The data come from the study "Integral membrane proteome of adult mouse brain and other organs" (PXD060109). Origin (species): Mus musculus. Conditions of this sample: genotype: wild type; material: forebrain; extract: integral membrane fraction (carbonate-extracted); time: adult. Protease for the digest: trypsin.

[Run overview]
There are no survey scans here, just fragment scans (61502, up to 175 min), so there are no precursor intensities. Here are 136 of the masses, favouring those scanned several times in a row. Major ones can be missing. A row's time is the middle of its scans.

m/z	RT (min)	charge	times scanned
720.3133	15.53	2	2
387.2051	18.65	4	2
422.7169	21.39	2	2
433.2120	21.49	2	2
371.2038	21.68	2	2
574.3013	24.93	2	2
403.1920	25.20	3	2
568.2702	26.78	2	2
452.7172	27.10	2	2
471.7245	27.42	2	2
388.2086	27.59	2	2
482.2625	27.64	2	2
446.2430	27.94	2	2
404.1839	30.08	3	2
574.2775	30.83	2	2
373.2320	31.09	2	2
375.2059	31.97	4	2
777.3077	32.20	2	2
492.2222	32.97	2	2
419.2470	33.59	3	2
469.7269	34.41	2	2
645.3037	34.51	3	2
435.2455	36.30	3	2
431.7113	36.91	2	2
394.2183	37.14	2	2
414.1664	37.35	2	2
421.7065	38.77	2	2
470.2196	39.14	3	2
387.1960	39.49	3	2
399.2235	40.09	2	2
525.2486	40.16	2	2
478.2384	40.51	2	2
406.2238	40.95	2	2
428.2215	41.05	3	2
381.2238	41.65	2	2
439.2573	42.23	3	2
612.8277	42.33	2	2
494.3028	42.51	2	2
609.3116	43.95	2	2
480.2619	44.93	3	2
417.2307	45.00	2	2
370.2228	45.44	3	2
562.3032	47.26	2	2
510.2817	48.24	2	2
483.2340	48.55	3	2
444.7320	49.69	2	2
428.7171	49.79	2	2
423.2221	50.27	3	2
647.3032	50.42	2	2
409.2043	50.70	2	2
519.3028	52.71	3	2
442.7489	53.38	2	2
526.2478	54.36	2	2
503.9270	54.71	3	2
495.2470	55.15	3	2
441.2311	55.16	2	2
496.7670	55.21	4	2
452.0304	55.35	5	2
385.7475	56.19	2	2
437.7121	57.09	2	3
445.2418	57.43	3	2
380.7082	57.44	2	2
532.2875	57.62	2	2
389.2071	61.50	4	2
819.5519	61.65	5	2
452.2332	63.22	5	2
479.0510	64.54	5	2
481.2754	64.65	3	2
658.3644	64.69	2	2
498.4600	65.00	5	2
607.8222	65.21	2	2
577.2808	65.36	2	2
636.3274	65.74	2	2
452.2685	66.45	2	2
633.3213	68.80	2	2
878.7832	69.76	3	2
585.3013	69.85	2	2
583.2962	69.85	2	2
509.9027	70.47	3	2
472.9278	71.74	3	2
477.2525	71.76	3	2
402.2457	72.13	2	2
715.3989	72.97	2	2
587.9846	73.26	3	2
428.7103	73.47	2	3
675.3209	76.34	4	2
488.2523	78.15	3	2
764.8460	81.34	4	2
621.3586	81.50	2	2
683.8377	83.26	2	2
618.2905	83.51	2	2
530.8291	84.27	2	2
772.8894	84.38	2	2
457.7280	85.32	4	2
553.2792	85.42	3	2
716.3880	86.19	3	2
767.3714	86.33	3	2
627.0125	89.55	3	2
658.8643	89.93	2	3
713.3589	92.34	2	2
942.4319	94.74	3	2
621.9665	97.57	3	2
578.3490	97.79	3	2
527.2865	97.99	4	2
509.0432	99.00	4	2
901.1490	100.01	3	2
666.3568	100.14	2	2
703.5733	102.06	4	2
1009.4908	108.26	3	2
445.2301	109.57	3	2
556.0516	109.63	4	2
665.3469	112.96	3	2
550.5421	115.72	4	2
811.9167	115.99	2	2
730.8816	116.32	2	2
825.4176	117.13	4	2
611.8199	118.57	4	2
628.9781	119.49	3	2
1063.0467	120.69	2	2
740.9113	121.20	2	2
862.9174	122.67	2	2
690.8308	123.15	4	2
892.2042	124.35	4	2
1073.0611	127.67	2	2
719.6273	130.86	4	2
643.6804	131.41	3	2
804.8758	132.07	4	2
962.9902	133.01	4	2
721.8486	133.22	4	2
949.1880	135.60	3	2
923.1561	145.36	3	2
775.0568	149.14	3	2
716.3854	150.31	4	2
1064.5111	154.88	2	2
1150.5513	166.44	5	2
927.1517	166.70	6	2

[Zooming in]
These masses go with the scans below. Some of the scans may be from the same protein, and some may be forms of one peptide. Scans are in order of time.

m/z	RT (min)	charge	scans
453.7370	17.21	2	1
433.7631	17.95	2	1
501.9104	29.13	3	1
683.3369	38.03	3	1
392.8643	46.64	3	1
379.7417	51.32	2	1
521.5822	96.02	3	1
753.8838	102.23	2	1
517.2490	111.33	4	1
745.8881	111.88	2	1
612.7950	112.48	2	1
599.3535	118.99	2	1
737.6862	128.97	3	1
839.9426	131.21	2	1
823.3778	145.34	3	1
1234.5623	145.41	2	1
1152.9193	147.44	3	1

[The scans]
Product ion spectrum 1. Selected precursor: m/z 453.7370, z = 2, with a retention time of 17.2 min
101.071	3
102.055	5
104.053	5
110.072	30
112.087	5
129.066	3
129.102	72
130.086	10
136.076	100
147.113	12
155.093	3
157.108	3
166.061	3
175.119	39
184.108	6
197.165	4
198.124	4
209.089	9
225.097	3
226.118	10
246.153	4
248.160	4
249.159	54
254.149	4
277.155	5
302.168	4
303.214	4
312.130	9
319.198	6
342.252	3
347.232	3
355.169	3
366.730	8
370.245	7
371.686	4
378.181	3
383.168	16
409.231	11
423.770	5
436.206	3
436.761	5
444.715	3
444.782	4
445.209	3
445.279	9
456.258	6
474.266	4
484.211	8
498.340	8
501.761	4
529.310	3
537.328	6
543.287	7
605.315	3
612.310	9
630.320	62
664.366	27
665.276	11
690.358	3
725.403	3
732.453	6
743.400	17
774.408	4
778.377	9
Proposed peptide: YLSSHATK
Est. probability: 0.99
Alternative assignments: none close
From: Ketosamine-3-kinase (Fn3krp, Q8K274)
Peak identities: Imm-H 110.072 | y1-H2O 129.102 | y1-NH3 130.086 | Imm-Y 136.076 | y1 147.113 | internal SH 225.097 | y2 248.160 | a2 249.159 | b2 277.155 | y3-NH3 302.168 | internal SSH 312.130 | y3 319.198 | internal SSHA 383.168 | y4 456.258 | y5 543.287 | y6-H2O 612.310 | y6 630.320 | y7 743.400

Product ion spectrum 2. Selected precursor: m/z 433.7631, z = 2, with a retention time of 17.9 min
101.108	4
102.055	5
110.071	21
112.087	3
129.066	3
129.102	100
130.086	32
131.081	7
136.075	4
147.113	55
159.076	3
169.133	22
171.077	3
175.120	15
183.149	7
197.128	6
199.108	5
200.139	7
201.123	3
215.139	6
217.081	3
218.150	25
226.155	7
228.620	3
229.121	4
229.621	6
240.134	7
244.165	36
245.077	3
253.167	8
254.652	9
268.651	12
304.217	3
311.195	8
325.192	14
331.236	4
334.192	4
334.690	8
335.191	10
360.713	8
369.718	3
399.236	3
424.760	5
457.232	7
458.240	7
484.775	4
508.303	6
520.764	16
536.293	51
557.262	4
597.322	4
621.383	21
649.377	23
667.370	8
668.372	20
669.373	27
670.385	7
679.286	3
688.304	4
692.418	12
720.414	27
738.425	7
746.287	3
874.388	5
Proposed peptide: LREHLAK
Est. probability: 0.60
Alternative assignments: other [0.40]
Peak identities: Imm-K 101.108 | Imm-E 102.055 | Imm-H 110.071 | Imm-R-NH3 112.087 | y1-H2O 129.102 | y1-NH3 130.086 | y1 147.113 | y2-H2O 200.139 | y2-NH3 201.123 | y2 218.150 | b2-NH3 253.167 | b4^2 268.651 | b5^2 325.192 | y3 331.236 | b6^2 360.713 | b3 399.236 | prec-H2O^2 424.760 | b4 536.293 | a5 621.383 | b5 649.377 | a6 692.418 | b6 720.414

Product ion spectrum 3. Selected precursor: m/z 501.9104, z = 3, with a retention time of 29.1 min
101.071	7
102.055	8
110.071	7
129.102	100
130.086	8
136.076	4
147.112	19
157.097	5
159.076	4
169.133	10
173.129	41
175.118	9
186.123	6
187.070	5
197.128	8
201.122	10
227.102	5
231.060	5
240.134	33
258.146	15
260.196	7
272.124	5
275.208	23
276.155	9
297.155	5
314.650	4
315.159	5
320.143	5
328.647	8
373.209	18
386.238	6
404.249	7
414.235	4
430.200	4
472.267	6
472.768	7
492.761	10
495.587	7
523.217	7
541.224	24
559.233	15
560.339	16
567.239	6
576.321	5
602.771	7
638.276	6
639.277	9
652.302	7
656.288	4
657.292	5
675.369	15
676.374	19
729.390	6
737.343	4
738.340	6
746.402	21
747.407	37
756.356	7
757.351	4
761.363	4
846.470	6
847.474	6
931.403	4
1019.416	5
Proposed peptide: TVVGKEEEGSDPEK
Est. probability: 0.90
Alternative assignments: none close
From: Phospholipid-transporting ATPase ABCA3 (Abca3, Q8R420)
Peak identities: Imm-E 102.055 | y1-H2O 129.102 | y1-NH3 130.086 | y1 147.112 | a2 173.129 | b2 201.122 | y2-H2O 258.146 | y2 276.155 | y3 373.209 | y11^2 602.771 | y12^2 652.302 | y9 1019.416

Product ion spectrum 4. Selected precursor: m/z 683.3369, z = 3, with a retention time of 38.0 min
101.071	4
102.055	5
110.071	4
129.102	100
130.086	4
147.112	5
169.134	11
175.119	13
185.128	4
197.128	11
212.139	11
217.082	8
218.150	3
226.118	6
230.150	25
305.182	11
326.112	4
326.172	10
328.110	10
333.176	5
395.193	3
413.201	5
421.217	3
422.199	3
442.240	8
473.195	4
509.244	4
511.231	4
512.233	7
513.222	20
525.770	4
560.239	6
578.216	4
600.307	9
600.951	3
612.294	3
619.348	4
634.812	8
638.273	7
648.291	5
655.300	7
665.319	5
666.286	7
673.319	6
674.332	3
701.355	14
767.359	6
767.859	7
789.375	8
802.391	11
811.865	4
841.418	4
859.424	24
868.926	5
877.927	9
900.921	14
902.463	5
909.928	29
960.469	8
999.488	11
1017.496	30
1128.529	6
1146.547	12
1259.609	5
Proposed peptide: TKPVESM[+15.9949]LEGTGTTSAHGTK
Est. probability: 0.99
Alternative assignments: none close
From: Solute carrier family 7 member 14 (Slc7a14, Q8BXR1)
Peak identities: Imm-E 102.055 | Imm-H 110.071 | y1-H2O 129.102 | y1-NH3 130.086 | y1 147.112 | internal PV-CO 169.134 | internal PV 197.128 | b2-H2O 212.139 | internal ES 217.082 | b2 230.150 | y3 305.182 | internal PVE 326.172 | b7^2 395.193 | internal PVES 413.201 | y9-H2O^2 421.217 | y4 442.240 | y11^2 509.244 | internal PVESM[+15.9949] 560.239 | y6 600.307 | b13-H2O^2 665.319 | internal PVESM[+15.9949]L 673.319 | b13^2 674.332 | y7 701.355 | b7 789.375 | y8 802.391 | y16^2 811.865 | y9-H2O 841.418 | y9 859.424 | y18-CH4SO^2 877.927 | b18^2 900.921 | b8 902.463 | y18^2 909.928 | y10 960.469 | y11-H2O 999.488 | y11 1017.496 | y12-H2O 1128.529 | y12 1146.547 | y13 1259.609

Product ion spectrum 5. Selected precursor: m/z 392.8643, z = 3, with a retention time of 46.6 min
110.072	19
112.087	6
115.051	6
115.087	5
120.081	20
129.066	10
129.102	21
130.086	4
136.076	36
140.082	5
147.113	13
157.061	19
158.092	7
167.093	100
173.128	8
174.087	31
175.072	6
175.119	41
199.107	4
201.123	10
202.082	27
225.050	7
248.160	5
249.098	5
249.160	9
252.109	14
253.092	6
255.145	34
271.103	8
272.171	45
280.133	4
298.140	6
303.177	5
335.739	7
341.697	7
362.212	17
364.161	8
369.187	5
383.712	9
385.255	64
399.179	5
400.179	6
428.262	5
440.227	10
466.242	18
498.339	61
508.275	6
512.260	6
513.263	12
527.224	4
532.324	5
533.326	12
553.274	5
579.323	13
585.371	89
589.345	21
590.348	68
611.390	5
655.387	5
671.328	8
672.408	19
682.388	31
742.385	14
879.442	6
Proposed peptide: APEHYLYQR
Est. probability: 0.99
Alternative assignments: none close
From: Metal transporter CNNM1 (Cnnm1, Q0GA42)
Peak identities: Imm-H 110.072 | Imm-R-NH3 112.087 | Imm-Y 136.076 | y1-NH3 158.092 | y1 175.119 | b3-H2O 280.133 | b3 298.140 | y2 303.177 | y8^3 369.187 | y6^2 440.227 | y3 466.242 | y8^2 553.274 | y4 579.323 | y5 742.385 | y6 879.442

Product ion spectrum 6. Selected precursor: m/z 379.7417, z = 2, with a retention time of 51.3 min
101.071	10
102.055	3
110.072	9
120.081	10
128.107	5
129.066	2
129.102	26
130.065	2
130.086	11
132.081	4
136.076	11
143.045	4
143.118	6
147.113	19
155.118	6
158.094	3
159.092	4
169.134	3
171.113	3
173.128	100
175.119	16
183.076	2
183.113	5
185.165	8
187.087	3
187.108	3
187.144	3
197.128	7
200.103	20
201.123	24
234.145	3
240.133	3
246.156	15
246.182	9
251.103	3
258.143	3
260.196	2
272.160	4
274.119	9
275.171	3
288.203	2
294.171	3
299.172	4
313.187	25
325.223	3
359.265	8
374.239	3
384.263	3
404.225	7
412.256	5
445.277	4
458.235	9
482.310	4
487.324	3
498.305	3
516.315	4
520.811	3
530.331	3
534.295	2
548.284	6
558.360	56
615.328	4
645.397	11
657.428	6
Proposed peptide: ISLAVQK
Est. probability: 0.95
Alternative assignments: none close
From: Phospholipid-transporting ATPase ABCA3 (Abca3, Q8R420)
Peak identities: Imm-Q 101.071 | y1-H2O 129.102 | y1-NH3 130.086 | internal AV-CO 143.118 | y1 147.113 | internal AV 171.113 | a2 173.128 | b2-H2O 183.113 | b2 201.123 | y2-NH3 258.143 | internal SLA 272.160 | y2 275.171 | internal AVQ 299.172 | y3 374.239 | internal LAVQ 412.256 | y4 445.277 | y5 558.360 | y6 645.397

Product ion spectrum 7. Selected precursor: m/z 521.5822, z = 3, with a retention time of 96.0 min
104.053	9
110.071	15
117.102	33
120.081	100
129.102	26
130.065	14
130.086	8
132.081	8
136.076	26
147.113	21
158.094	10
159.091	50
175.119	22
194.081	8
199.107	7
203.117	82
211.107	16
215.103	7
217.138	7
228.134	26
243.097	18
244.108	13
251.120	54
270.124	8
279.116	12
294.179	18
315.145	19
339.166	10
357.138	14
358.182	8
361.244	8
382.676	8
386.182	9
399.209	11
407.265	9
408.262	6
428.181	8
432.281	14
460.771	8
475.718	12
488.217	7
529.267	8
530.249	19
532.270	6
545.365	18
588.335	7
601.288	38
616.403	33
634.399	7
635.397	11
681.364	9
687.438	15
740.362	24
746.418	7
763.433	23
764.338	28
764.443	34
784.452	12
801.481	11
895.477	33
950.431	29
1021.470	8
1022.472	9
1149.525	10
Proposed peptide: VQWGAAWYAMHSR
Est. probability: 0.99
Alternative assignments: none close
From: Solute carrier family 7 member 14 (Slc7a14, Q8BXR1)
Peak identities: Imm-M 104.053 | Imm-H 110.071 | Imm-Y 136.076 | y1-NH3 158.094 | Imm-W 159.091 | y1 175.119 | b2-NH3 211.107 | b2 228.134 | internal WGA 315.145 | y6^2 382.676 | internal WGAA 386.182 | y3 399.209 | y7^2 475.718 | y4 530.249 | y5 601.288 | y7 950.431 | y8 1021.470 | y8 M+1 1022.472 | y10 1149.525

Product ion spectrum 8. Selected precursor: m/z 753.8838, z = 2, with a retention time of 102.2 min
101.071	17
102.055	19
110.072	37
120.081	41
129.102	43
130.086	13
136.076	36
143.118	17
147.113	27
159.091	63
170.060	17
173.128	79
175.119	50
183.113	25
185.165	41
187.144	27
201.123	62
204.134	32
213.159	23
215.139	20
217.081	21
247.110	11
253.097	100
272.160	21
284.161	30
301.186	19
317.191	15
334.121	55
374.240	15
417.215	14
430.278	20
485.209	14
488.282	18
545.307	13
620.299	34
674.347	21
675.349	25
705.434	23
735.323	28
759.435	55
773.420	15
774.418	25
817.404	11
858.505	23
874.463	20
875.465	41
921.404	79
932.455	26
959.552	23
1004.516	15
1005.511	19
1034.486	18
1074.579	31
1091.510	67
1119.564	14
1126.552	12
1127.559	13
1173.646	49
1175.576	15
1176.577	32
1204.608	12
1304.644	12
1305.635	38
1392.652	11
Proposed peptide: WM[+15.9949]VDTVGTLNGLGK
Est. probability: 0.99
Alternative assignments: none close
From: Solute carrier family 7 member 14 (Slc7a14, Q8BXR1)
Peak identities: y1-H2O 129.102 | y1-NH3 130.086 | y1 147.113 | Imm-W 159.091 | y2 204.134 | internal GTL 272.160 | b2 334.121 | y4 374.240 | y5 488.282 | y8 759.435 | y9 858.505 | y10 959.552 | y11 1074.579 | b11-CH4SO 1126.552 | b11-CH4SO M+1 1127.559 | y12 1173.646

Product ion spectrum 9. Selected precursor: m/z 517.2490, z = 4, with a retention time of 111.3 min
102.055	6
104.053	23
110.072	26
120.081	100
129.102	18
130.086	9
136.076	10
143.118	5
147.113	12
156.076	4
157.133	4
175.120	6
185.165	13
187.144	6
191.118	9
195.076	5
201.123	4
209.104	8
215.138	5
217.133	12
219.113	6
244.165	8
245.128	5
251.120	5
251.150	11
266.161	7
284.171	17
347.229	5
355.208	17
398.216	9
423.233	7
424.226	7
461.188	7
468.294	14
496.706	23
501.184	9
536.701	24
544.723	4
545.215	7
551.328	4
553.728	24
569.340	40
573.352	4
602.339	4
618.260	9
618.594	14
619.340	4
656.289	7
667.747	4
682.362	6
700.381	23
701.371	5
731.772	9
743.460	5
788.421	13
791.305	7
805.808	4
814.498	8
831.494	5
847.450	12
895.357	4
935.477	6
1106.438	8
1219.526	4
Proposed peptide: NPNDNDHVEAIFMTLAHK
Est. probability: 0.90
Alternative assignments: none close
From: Ras-related protein Rab-33B (Rab33b, O35963)
Peak identities: Imm-E 102.055 | Imm-M 104.053 | Imm-H 110.072 | Imm-F 120.081 | y1-H2O 129.102 | y1-NH3 130.086 | y1 147.113 | internal TL-CO 187.144 | b2-NH3 195.076 | internal AH 209.104 | internal TL 215.138 | y2-H2O 266.161 | y2 284.171 | y3 355.208 | internal TLAH 423.233 | y7^2 424.226 | y4 468.294 | b10-H2O^2 544.723 | b10-NH3^2 545.215 | y5-H2O 551.328 | b10^2 553.728 | y5 569.340 | y6-H2O 682.362 | y6 700.381 | y7 847.450 | b10 1106.438 | b11 1219.526

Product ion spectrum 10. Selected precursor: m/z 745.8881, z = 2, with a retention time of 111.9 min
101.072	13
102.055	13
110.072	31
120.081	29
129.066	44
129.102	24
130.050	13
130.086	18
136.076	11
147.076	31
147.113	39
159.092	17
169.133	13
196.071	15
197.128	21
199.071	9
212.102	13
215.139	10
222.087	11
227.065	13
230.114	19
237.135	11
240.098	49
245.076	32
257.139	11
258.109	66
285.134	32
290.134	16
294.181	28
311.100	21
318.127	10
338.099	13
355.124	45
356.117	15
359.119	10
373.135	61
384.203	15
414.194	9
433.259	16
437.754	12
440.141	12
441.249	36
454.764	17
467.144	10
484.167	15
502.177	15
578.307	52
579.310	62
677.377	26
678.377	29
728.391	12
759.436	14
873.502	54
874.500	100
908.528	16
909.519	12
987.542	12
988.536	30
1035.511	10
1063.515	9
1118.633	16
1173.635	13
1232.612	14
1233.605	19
Compared with scan 8, the neutral mass is about 15.99 Da lighter. Recurring here: that scan's y1, y8 and y12. Shifted by that mass: that scan's b2 to 318.127.
Proposed peptide: WMVDTVGTLNGLGK
Est. probability: 0.55
Alternative assignments: QEIQRFREQEK [0.10]; other [0.35]
More than one sequence is compatible with the scan.
From: Solute carrier family 7 member 14 (Slc7a14, Q8BXR1), if the peptide is right
Peak identities (best match): y1-H2O 129.102 | y1-NH3 130.086 | y1 147.113 | Imm-W 159.092 | a2 290.134 | b2 318.127 | y8 759.436 | y12 1173.635

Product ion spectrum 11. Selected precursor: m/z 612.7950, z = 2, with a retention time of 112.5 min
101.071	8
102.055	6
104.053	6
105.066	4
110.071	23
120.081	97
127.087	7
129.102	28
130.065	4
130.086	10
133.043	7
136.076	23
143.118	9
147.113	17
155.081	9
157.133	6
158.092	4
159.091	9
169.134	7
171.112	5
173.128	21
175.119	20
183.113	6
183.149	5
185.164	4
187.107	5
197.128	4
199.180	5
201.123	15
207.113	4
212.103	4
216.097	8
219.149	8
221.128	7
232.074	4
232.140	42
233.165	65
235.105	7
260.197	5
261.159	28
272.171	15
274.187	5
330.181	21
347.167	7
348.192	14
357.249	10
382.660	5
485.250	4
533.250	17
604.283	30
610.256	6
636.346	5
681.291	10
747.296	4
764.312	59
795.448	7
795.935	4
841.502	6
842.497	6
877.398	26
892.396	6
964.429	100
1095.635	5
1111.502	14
Proposed peptide: LFSLC[+57.0215]AWDGR
Est. probability: 0.99
Alternative assignments: none close
From: Metal transporter CNNM1 (Cnnm1, Q0GA42)
Peak identities: Imm-F 120.081 | Imm-C(cam) 133.043 | y1-NH3 158.092 | Imm-W 159.091 | internal SL-CO 173.128 | y1 175.119 | internal SL-H2O 183.113 | internal SL 201.123 | internal FS-CO 207.113 | internal C[+57.0215]A 232.074 | y2 232.140 | a2 233.165 | internal FS 235.105 | b2 261.159 | b3-H2O 330.181 | y3 347.167 | b3 348.192 | y6^2 382.660 | y4 533.250 | y5 604.283 | y6 764.312 | y7 877.398 | y8 964.429 | y9 1111.502

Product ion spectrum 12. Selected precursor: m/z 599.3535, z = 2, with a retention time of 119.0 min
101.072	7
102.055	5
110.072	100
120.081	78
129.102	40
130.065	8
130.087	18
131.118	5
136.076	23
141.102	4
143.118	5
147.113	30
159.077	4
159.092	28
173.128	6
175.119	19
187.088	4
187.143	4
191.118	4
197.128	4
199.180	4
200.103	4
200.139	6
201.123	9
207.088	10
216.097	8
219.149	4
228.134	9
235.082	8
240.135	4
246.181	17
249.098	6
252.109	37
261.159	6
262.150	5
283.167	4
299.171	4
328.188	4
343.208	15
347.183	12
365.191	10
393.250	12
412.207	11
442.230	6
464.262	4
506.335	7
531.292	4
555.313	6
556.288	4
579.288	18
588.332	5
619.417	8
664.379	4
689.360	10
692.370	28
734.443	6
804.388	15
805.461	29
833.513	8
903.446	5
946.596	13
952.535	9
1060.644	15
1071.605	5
Proposed peptide: HNIVDILFVK
Est. probability: 0.99
Alternative assignments: none close
From: Metal transporter CNNM1 (Cnnm1, Q0GA42)
Peak identities: Imm-H 110.072 | Imm-F 120.081 | y1-H2O 129.102 | y1-NH3 130.087 | y1 147.113 | internal NI-CO 200.139 | internal NI 228.134 | b2-NH3 235.082 | y2 246.181 | b2 252.109 | internal LF 261.159 | internal IVD 328.188 | b3-H2O 347.183 | b3 365.191 | y3 393.250 | internal NIVD 442.230 | b4 464.262 | y4 506.335 | b5 579.288 | y5 619.417 | a6 664.379 | b6 692.370 | y6 734.443 | b7 805.461 | y7 833.513 | y8 946.596 | b8 952.535 | y9 1060.644

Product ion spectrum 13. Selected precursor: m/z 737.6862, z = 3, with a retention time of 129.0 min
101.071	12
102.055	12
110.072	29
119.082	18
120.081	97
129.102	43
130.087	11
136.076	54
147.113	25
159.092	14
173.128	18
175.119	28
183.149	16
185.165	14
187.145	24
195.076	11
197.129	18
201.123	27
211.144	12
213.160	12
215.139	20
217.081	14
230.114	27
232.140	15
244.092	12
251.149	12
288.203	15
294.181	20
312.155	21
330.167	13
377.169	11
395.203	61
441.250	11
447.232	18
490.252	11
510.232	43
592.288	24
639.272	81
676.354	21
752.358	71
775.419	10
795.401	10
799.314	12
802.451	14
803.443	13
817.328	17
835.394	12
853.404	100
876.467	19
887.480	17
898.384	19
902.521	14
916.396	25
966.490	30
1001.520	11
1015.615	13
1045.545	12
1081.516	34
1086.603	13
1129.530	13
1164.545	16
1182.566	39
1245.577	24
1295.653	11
Proposed peptide: GGSDNDASLVITDLTLEDYGR
Est. probability: 0.99
Alternative assignments: none close
From: Hyaluronan and proteoglycan link protein 1 (Hapln1, Q9QUP5)
Peak identities: Imm-E 102.055 | Imm-Y 136.076 | internal SL-CO 173.128 | y1 175.119 | internal LV-CO 185.165 | internal IT-CO 187.145 | internal IT-H2O 197.129 | internal SL 201.123 | internal LV 213.160 | internal IT 215.139 | internal TD 217.081 | y2 232.140 | internal ITD-H2O 312.155 | internal ITD 330.167 | y3 395.203 | y4 510.232 | y5 639.272 | y6 752.358 | b9-H2O 799.314 | b9 817.328 | y7-H2O 835.394 | y7 853.404 | b10-H2O 898.384 | b10 916.396 | y8 966.490 | y9 1081.516 | y10-H2O 1164.545 | y10 1182.566 | y11 1295.653

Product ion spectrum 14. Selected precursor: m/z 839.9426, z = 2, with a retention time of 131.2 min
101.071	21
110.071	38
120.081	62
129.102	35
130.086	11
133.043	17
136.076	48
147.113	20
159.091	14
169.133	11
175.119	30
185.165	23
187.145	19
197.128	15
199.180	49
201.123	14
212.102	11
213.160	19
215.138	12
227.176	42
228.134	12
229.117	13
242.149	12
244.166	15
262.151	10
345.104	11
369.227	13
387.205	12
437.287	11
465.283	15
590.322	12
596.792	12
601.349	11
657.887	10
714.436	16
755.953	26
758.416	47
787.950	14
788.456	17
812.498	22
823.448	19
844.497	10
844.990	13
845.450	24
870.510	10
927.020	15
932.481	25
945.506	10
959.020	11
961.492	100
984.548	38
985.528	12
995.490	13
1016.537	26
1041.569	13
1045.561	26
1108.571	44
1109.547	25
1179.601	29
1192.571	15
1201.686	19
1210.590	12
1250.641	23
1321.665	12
Proposed peptide: LLMAAAFPVC[+57.0215]YPLGR
Est. probability: 0.99
Alternative assignments: none close
From: Metal transporter CNNM1 (Cnnm1, Q0GA42)
Peak identities: Imm-F 120.081 | Imm-C(cam) 133.043 | Imm-Y 136.076 | y1 175.119 | a2 199.180 | b2 227.176 | internal LMAA 387.205 | y8 961.492 | y9 1108.571 | y10 1179.601 | y11 1250.641 | y12 1321.665

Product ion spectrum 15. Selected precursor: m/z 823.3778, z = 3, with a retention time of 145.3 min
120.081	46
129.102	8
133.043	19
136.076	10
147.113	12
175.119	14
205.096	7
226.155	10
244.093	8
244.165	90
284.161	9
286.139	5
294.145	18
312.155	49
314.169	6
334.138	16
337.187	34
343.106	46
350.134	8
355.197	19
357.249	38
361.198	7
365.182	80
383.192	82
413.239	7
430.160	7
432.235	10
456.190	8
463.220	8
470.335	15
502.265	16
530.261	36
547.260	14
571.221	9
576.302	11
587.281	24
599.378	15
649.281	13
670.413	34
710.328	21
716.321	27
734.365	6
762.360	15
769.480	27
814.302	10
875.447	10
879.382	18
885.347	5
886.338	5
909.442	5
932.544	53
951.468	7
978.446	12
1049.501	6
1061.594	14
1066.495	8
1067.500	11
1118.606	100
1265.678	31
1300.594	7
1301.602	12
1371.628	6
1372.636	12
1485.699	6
Proposed peptide: [-17.0265]-QAC[+57.0215]LDQDAVIASFDQLYDAWR
Est. probability: 0.99
Alternative assignments: none close
From: Hyaluronan and proteoglycan link protein 1 (Hapln1, Q9QUP5)
Peak identities: Imm-F 120.081 | Imm-C(cam) 133.043 | Imm-Y 136.076 | y1 175.119 | b3 343.106 | y2 361.198 | y3 432.235 | b4 456.190 | y4 547.260 | b5 571.221 | y5 710.328 | b7 814.302 | b8 885.347 | y7 951.468 | y8 1066.495 | y10 1300.594 | y11 1371.628

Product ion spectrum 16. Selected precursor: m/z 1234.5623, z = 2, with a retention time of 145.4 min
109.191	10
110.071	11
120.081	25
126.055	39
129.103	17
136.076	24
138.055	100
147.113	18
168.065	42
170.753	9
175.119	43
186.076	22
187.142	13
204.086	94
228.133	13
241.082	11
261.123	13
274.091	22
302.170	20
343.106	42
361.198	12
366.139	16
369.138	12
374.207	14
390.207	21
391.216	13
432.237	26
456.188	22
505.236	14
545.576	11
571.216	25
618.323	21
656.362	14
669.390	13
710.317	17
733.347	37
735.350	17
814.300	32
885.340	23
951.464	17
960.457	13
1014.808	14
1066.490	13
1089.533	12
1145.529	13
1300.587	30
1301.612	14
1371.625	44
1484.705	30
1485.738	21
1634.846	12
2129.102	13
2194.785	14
Same neutral mass as scan 15, in a different charge state and at about the same time. Shared peaks include scan 15's y1, y2, y3, y5, y7, y8, y10 and y11.
Proposed peptide: [-17.0265]-QAC[+57.0215]LDQDAVIASFDQLYDAWR
Est. probability: 0.99
Alternative assignments: none close
From: Hyaluronan and proteoglycan link protein 1 (Hapln1, Q9QUP5)
Peak identities: Imm-F 120.081 | Imm-Y 136.076 | y1 175.119 | b3 343.106 | y2 361.198 | y3 432.237 | b4 456.188 | b5 571.216 | y5 710.317 | b7 814.300 | b8 885.340 | y7 951.464 | y8 1066.490 | y10 1300.587 | y11 1371.625 | y12 1484.705

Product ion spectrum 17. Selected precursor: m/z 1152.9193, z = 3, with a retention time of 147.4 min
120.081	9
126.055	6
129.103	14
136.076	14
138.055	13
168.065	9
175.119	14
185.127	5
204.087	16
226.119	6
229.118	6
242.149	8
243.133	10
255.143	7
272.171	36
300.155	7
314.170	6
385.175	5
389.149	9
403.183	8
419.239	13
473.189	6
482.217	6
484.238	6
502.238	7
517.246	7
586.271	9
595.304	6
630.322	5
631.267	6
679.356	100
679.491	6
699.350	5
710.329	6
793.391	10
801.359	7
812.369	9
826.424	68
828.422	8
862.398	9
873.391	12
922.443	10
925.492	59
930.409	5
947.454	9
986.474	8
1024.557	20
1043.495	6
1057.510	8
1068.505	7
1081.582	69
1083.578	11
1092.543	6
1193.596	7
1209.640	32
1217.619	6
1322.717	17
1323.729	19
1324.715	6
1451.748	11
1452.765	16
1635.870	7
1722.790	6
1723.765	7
Proposed peptide: YKC[+57.0215]EVIEGLEDDTAVVALELQGVVFPYFPR
Est. probability: 0.98
Alternative assignments: none close
From: Hyaluronan and proteoglycan link protein 1 (Hapln1, Q9QUP5)
Peak identities: Imm-F 120.081 | Imm-Y 136.076 | y1 175.119 | internal AL 185.127 | internal EV 229.118 | internal LQ 242.149 | internal IE 243.133 | y2-NH3 255.143 | y2 272.171 | internal IEG 300.155 | internal ALE 314.170 | internal C[+57.0215]EV 389.149 | y3 419.239 | internal LEDD 473.189 | internal KC[+57.0215]EV 517.246 | y5 679.356 | b6 793.391 | b14^2 812.369 | y6 826.424 | b7 922.443 | y7 925.492 | y8 1024.557 | y9 1081.582 | b9 1092.543 | y10 1209.640 | y11 1322.717 | y11 M+1 1323.729 | b15 1722.790

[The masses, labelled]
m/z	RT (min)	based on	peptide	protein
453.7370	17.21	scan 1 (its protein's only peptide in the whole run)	YLSSHATK	Fn3krp (rests on one peptide)
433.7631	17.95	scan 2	LREHLAK (uncertain)	-
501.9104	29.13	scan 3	TVVGKEEEGSDPEK	Abca3
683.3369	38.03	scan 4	TKPVESM[+15.9949]LEGTGTTSAHGTK	Slc7a14
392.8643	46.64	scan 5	APEHYLYQR	Cnnm1
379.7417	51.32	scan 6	ISLAVQK	Abca3
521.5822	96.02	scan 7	VQWGAAWYAMHSR	Slc7a14
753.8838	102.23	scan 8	WM[+15.9949]VDTVGTLNGLGK	Slc7a14
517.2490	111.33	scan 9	NPNDNDHVEAIFMTLAHK	Rab33b
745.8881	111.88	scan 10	WMVDTVGTLNGLGK (uncertain)	Slc7a14, if the peptide is right
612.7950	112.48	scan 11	LFSLC[+57.0215]AWDGR	Cnnm1
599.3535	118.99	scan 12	HNIVDILFVK	Cnnm1
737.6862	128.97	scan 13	GGSDNDASLVITDLTLEDYGR	Hapln1
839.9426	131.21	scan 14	LLMAAAFPVC[+57.0215]YPLGR	Cnnm1
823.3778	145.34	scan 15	[-17.0265]-QAC[+57.0215]LDQDAVIASFDQLYDAWR	Hapln1
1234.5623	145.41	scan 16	[-17.0265]-QAC[+57.0215]LDQDAVIASFDQLYDAWR	Hapln1
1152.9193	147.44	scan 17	YKC[+57.0215]EVIEGLEDDTAVVALELQGVVFPYFPR	Hapln1

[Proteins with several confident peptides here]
- Scans 3 and 6: 2 peptides of Phospholipid-transporting ATPase ABCA3 (Abca3, Q8R420). These scans cover residues 499-512 and 1402-1408 of its 1704 residues.
- Scans 4, 7 and 8: 3 peptides of Solute carrier family 7 member 14 (Slc7a14, Q8BXR1). These scans cover residues 13-25, 29-48 and 169-182 of its 771 residues. Scan 10 may belong here too.
- Scans 5, 11, 12 and 14: 4 peptides of Metal transporter CNNM1 (Cnnm1, Q0GA42). These scans cover residues 183-192, 364-378, 473-482 and 656-664 of its 951 residues.
- Scans 13, 15, 16 and 17: 3 peptides of Hyaluronan and proteoglycan link protein 1 (Hapln1, Q9QUP5). These scans cover residues 118-168 and 181-201 of its 356 residues.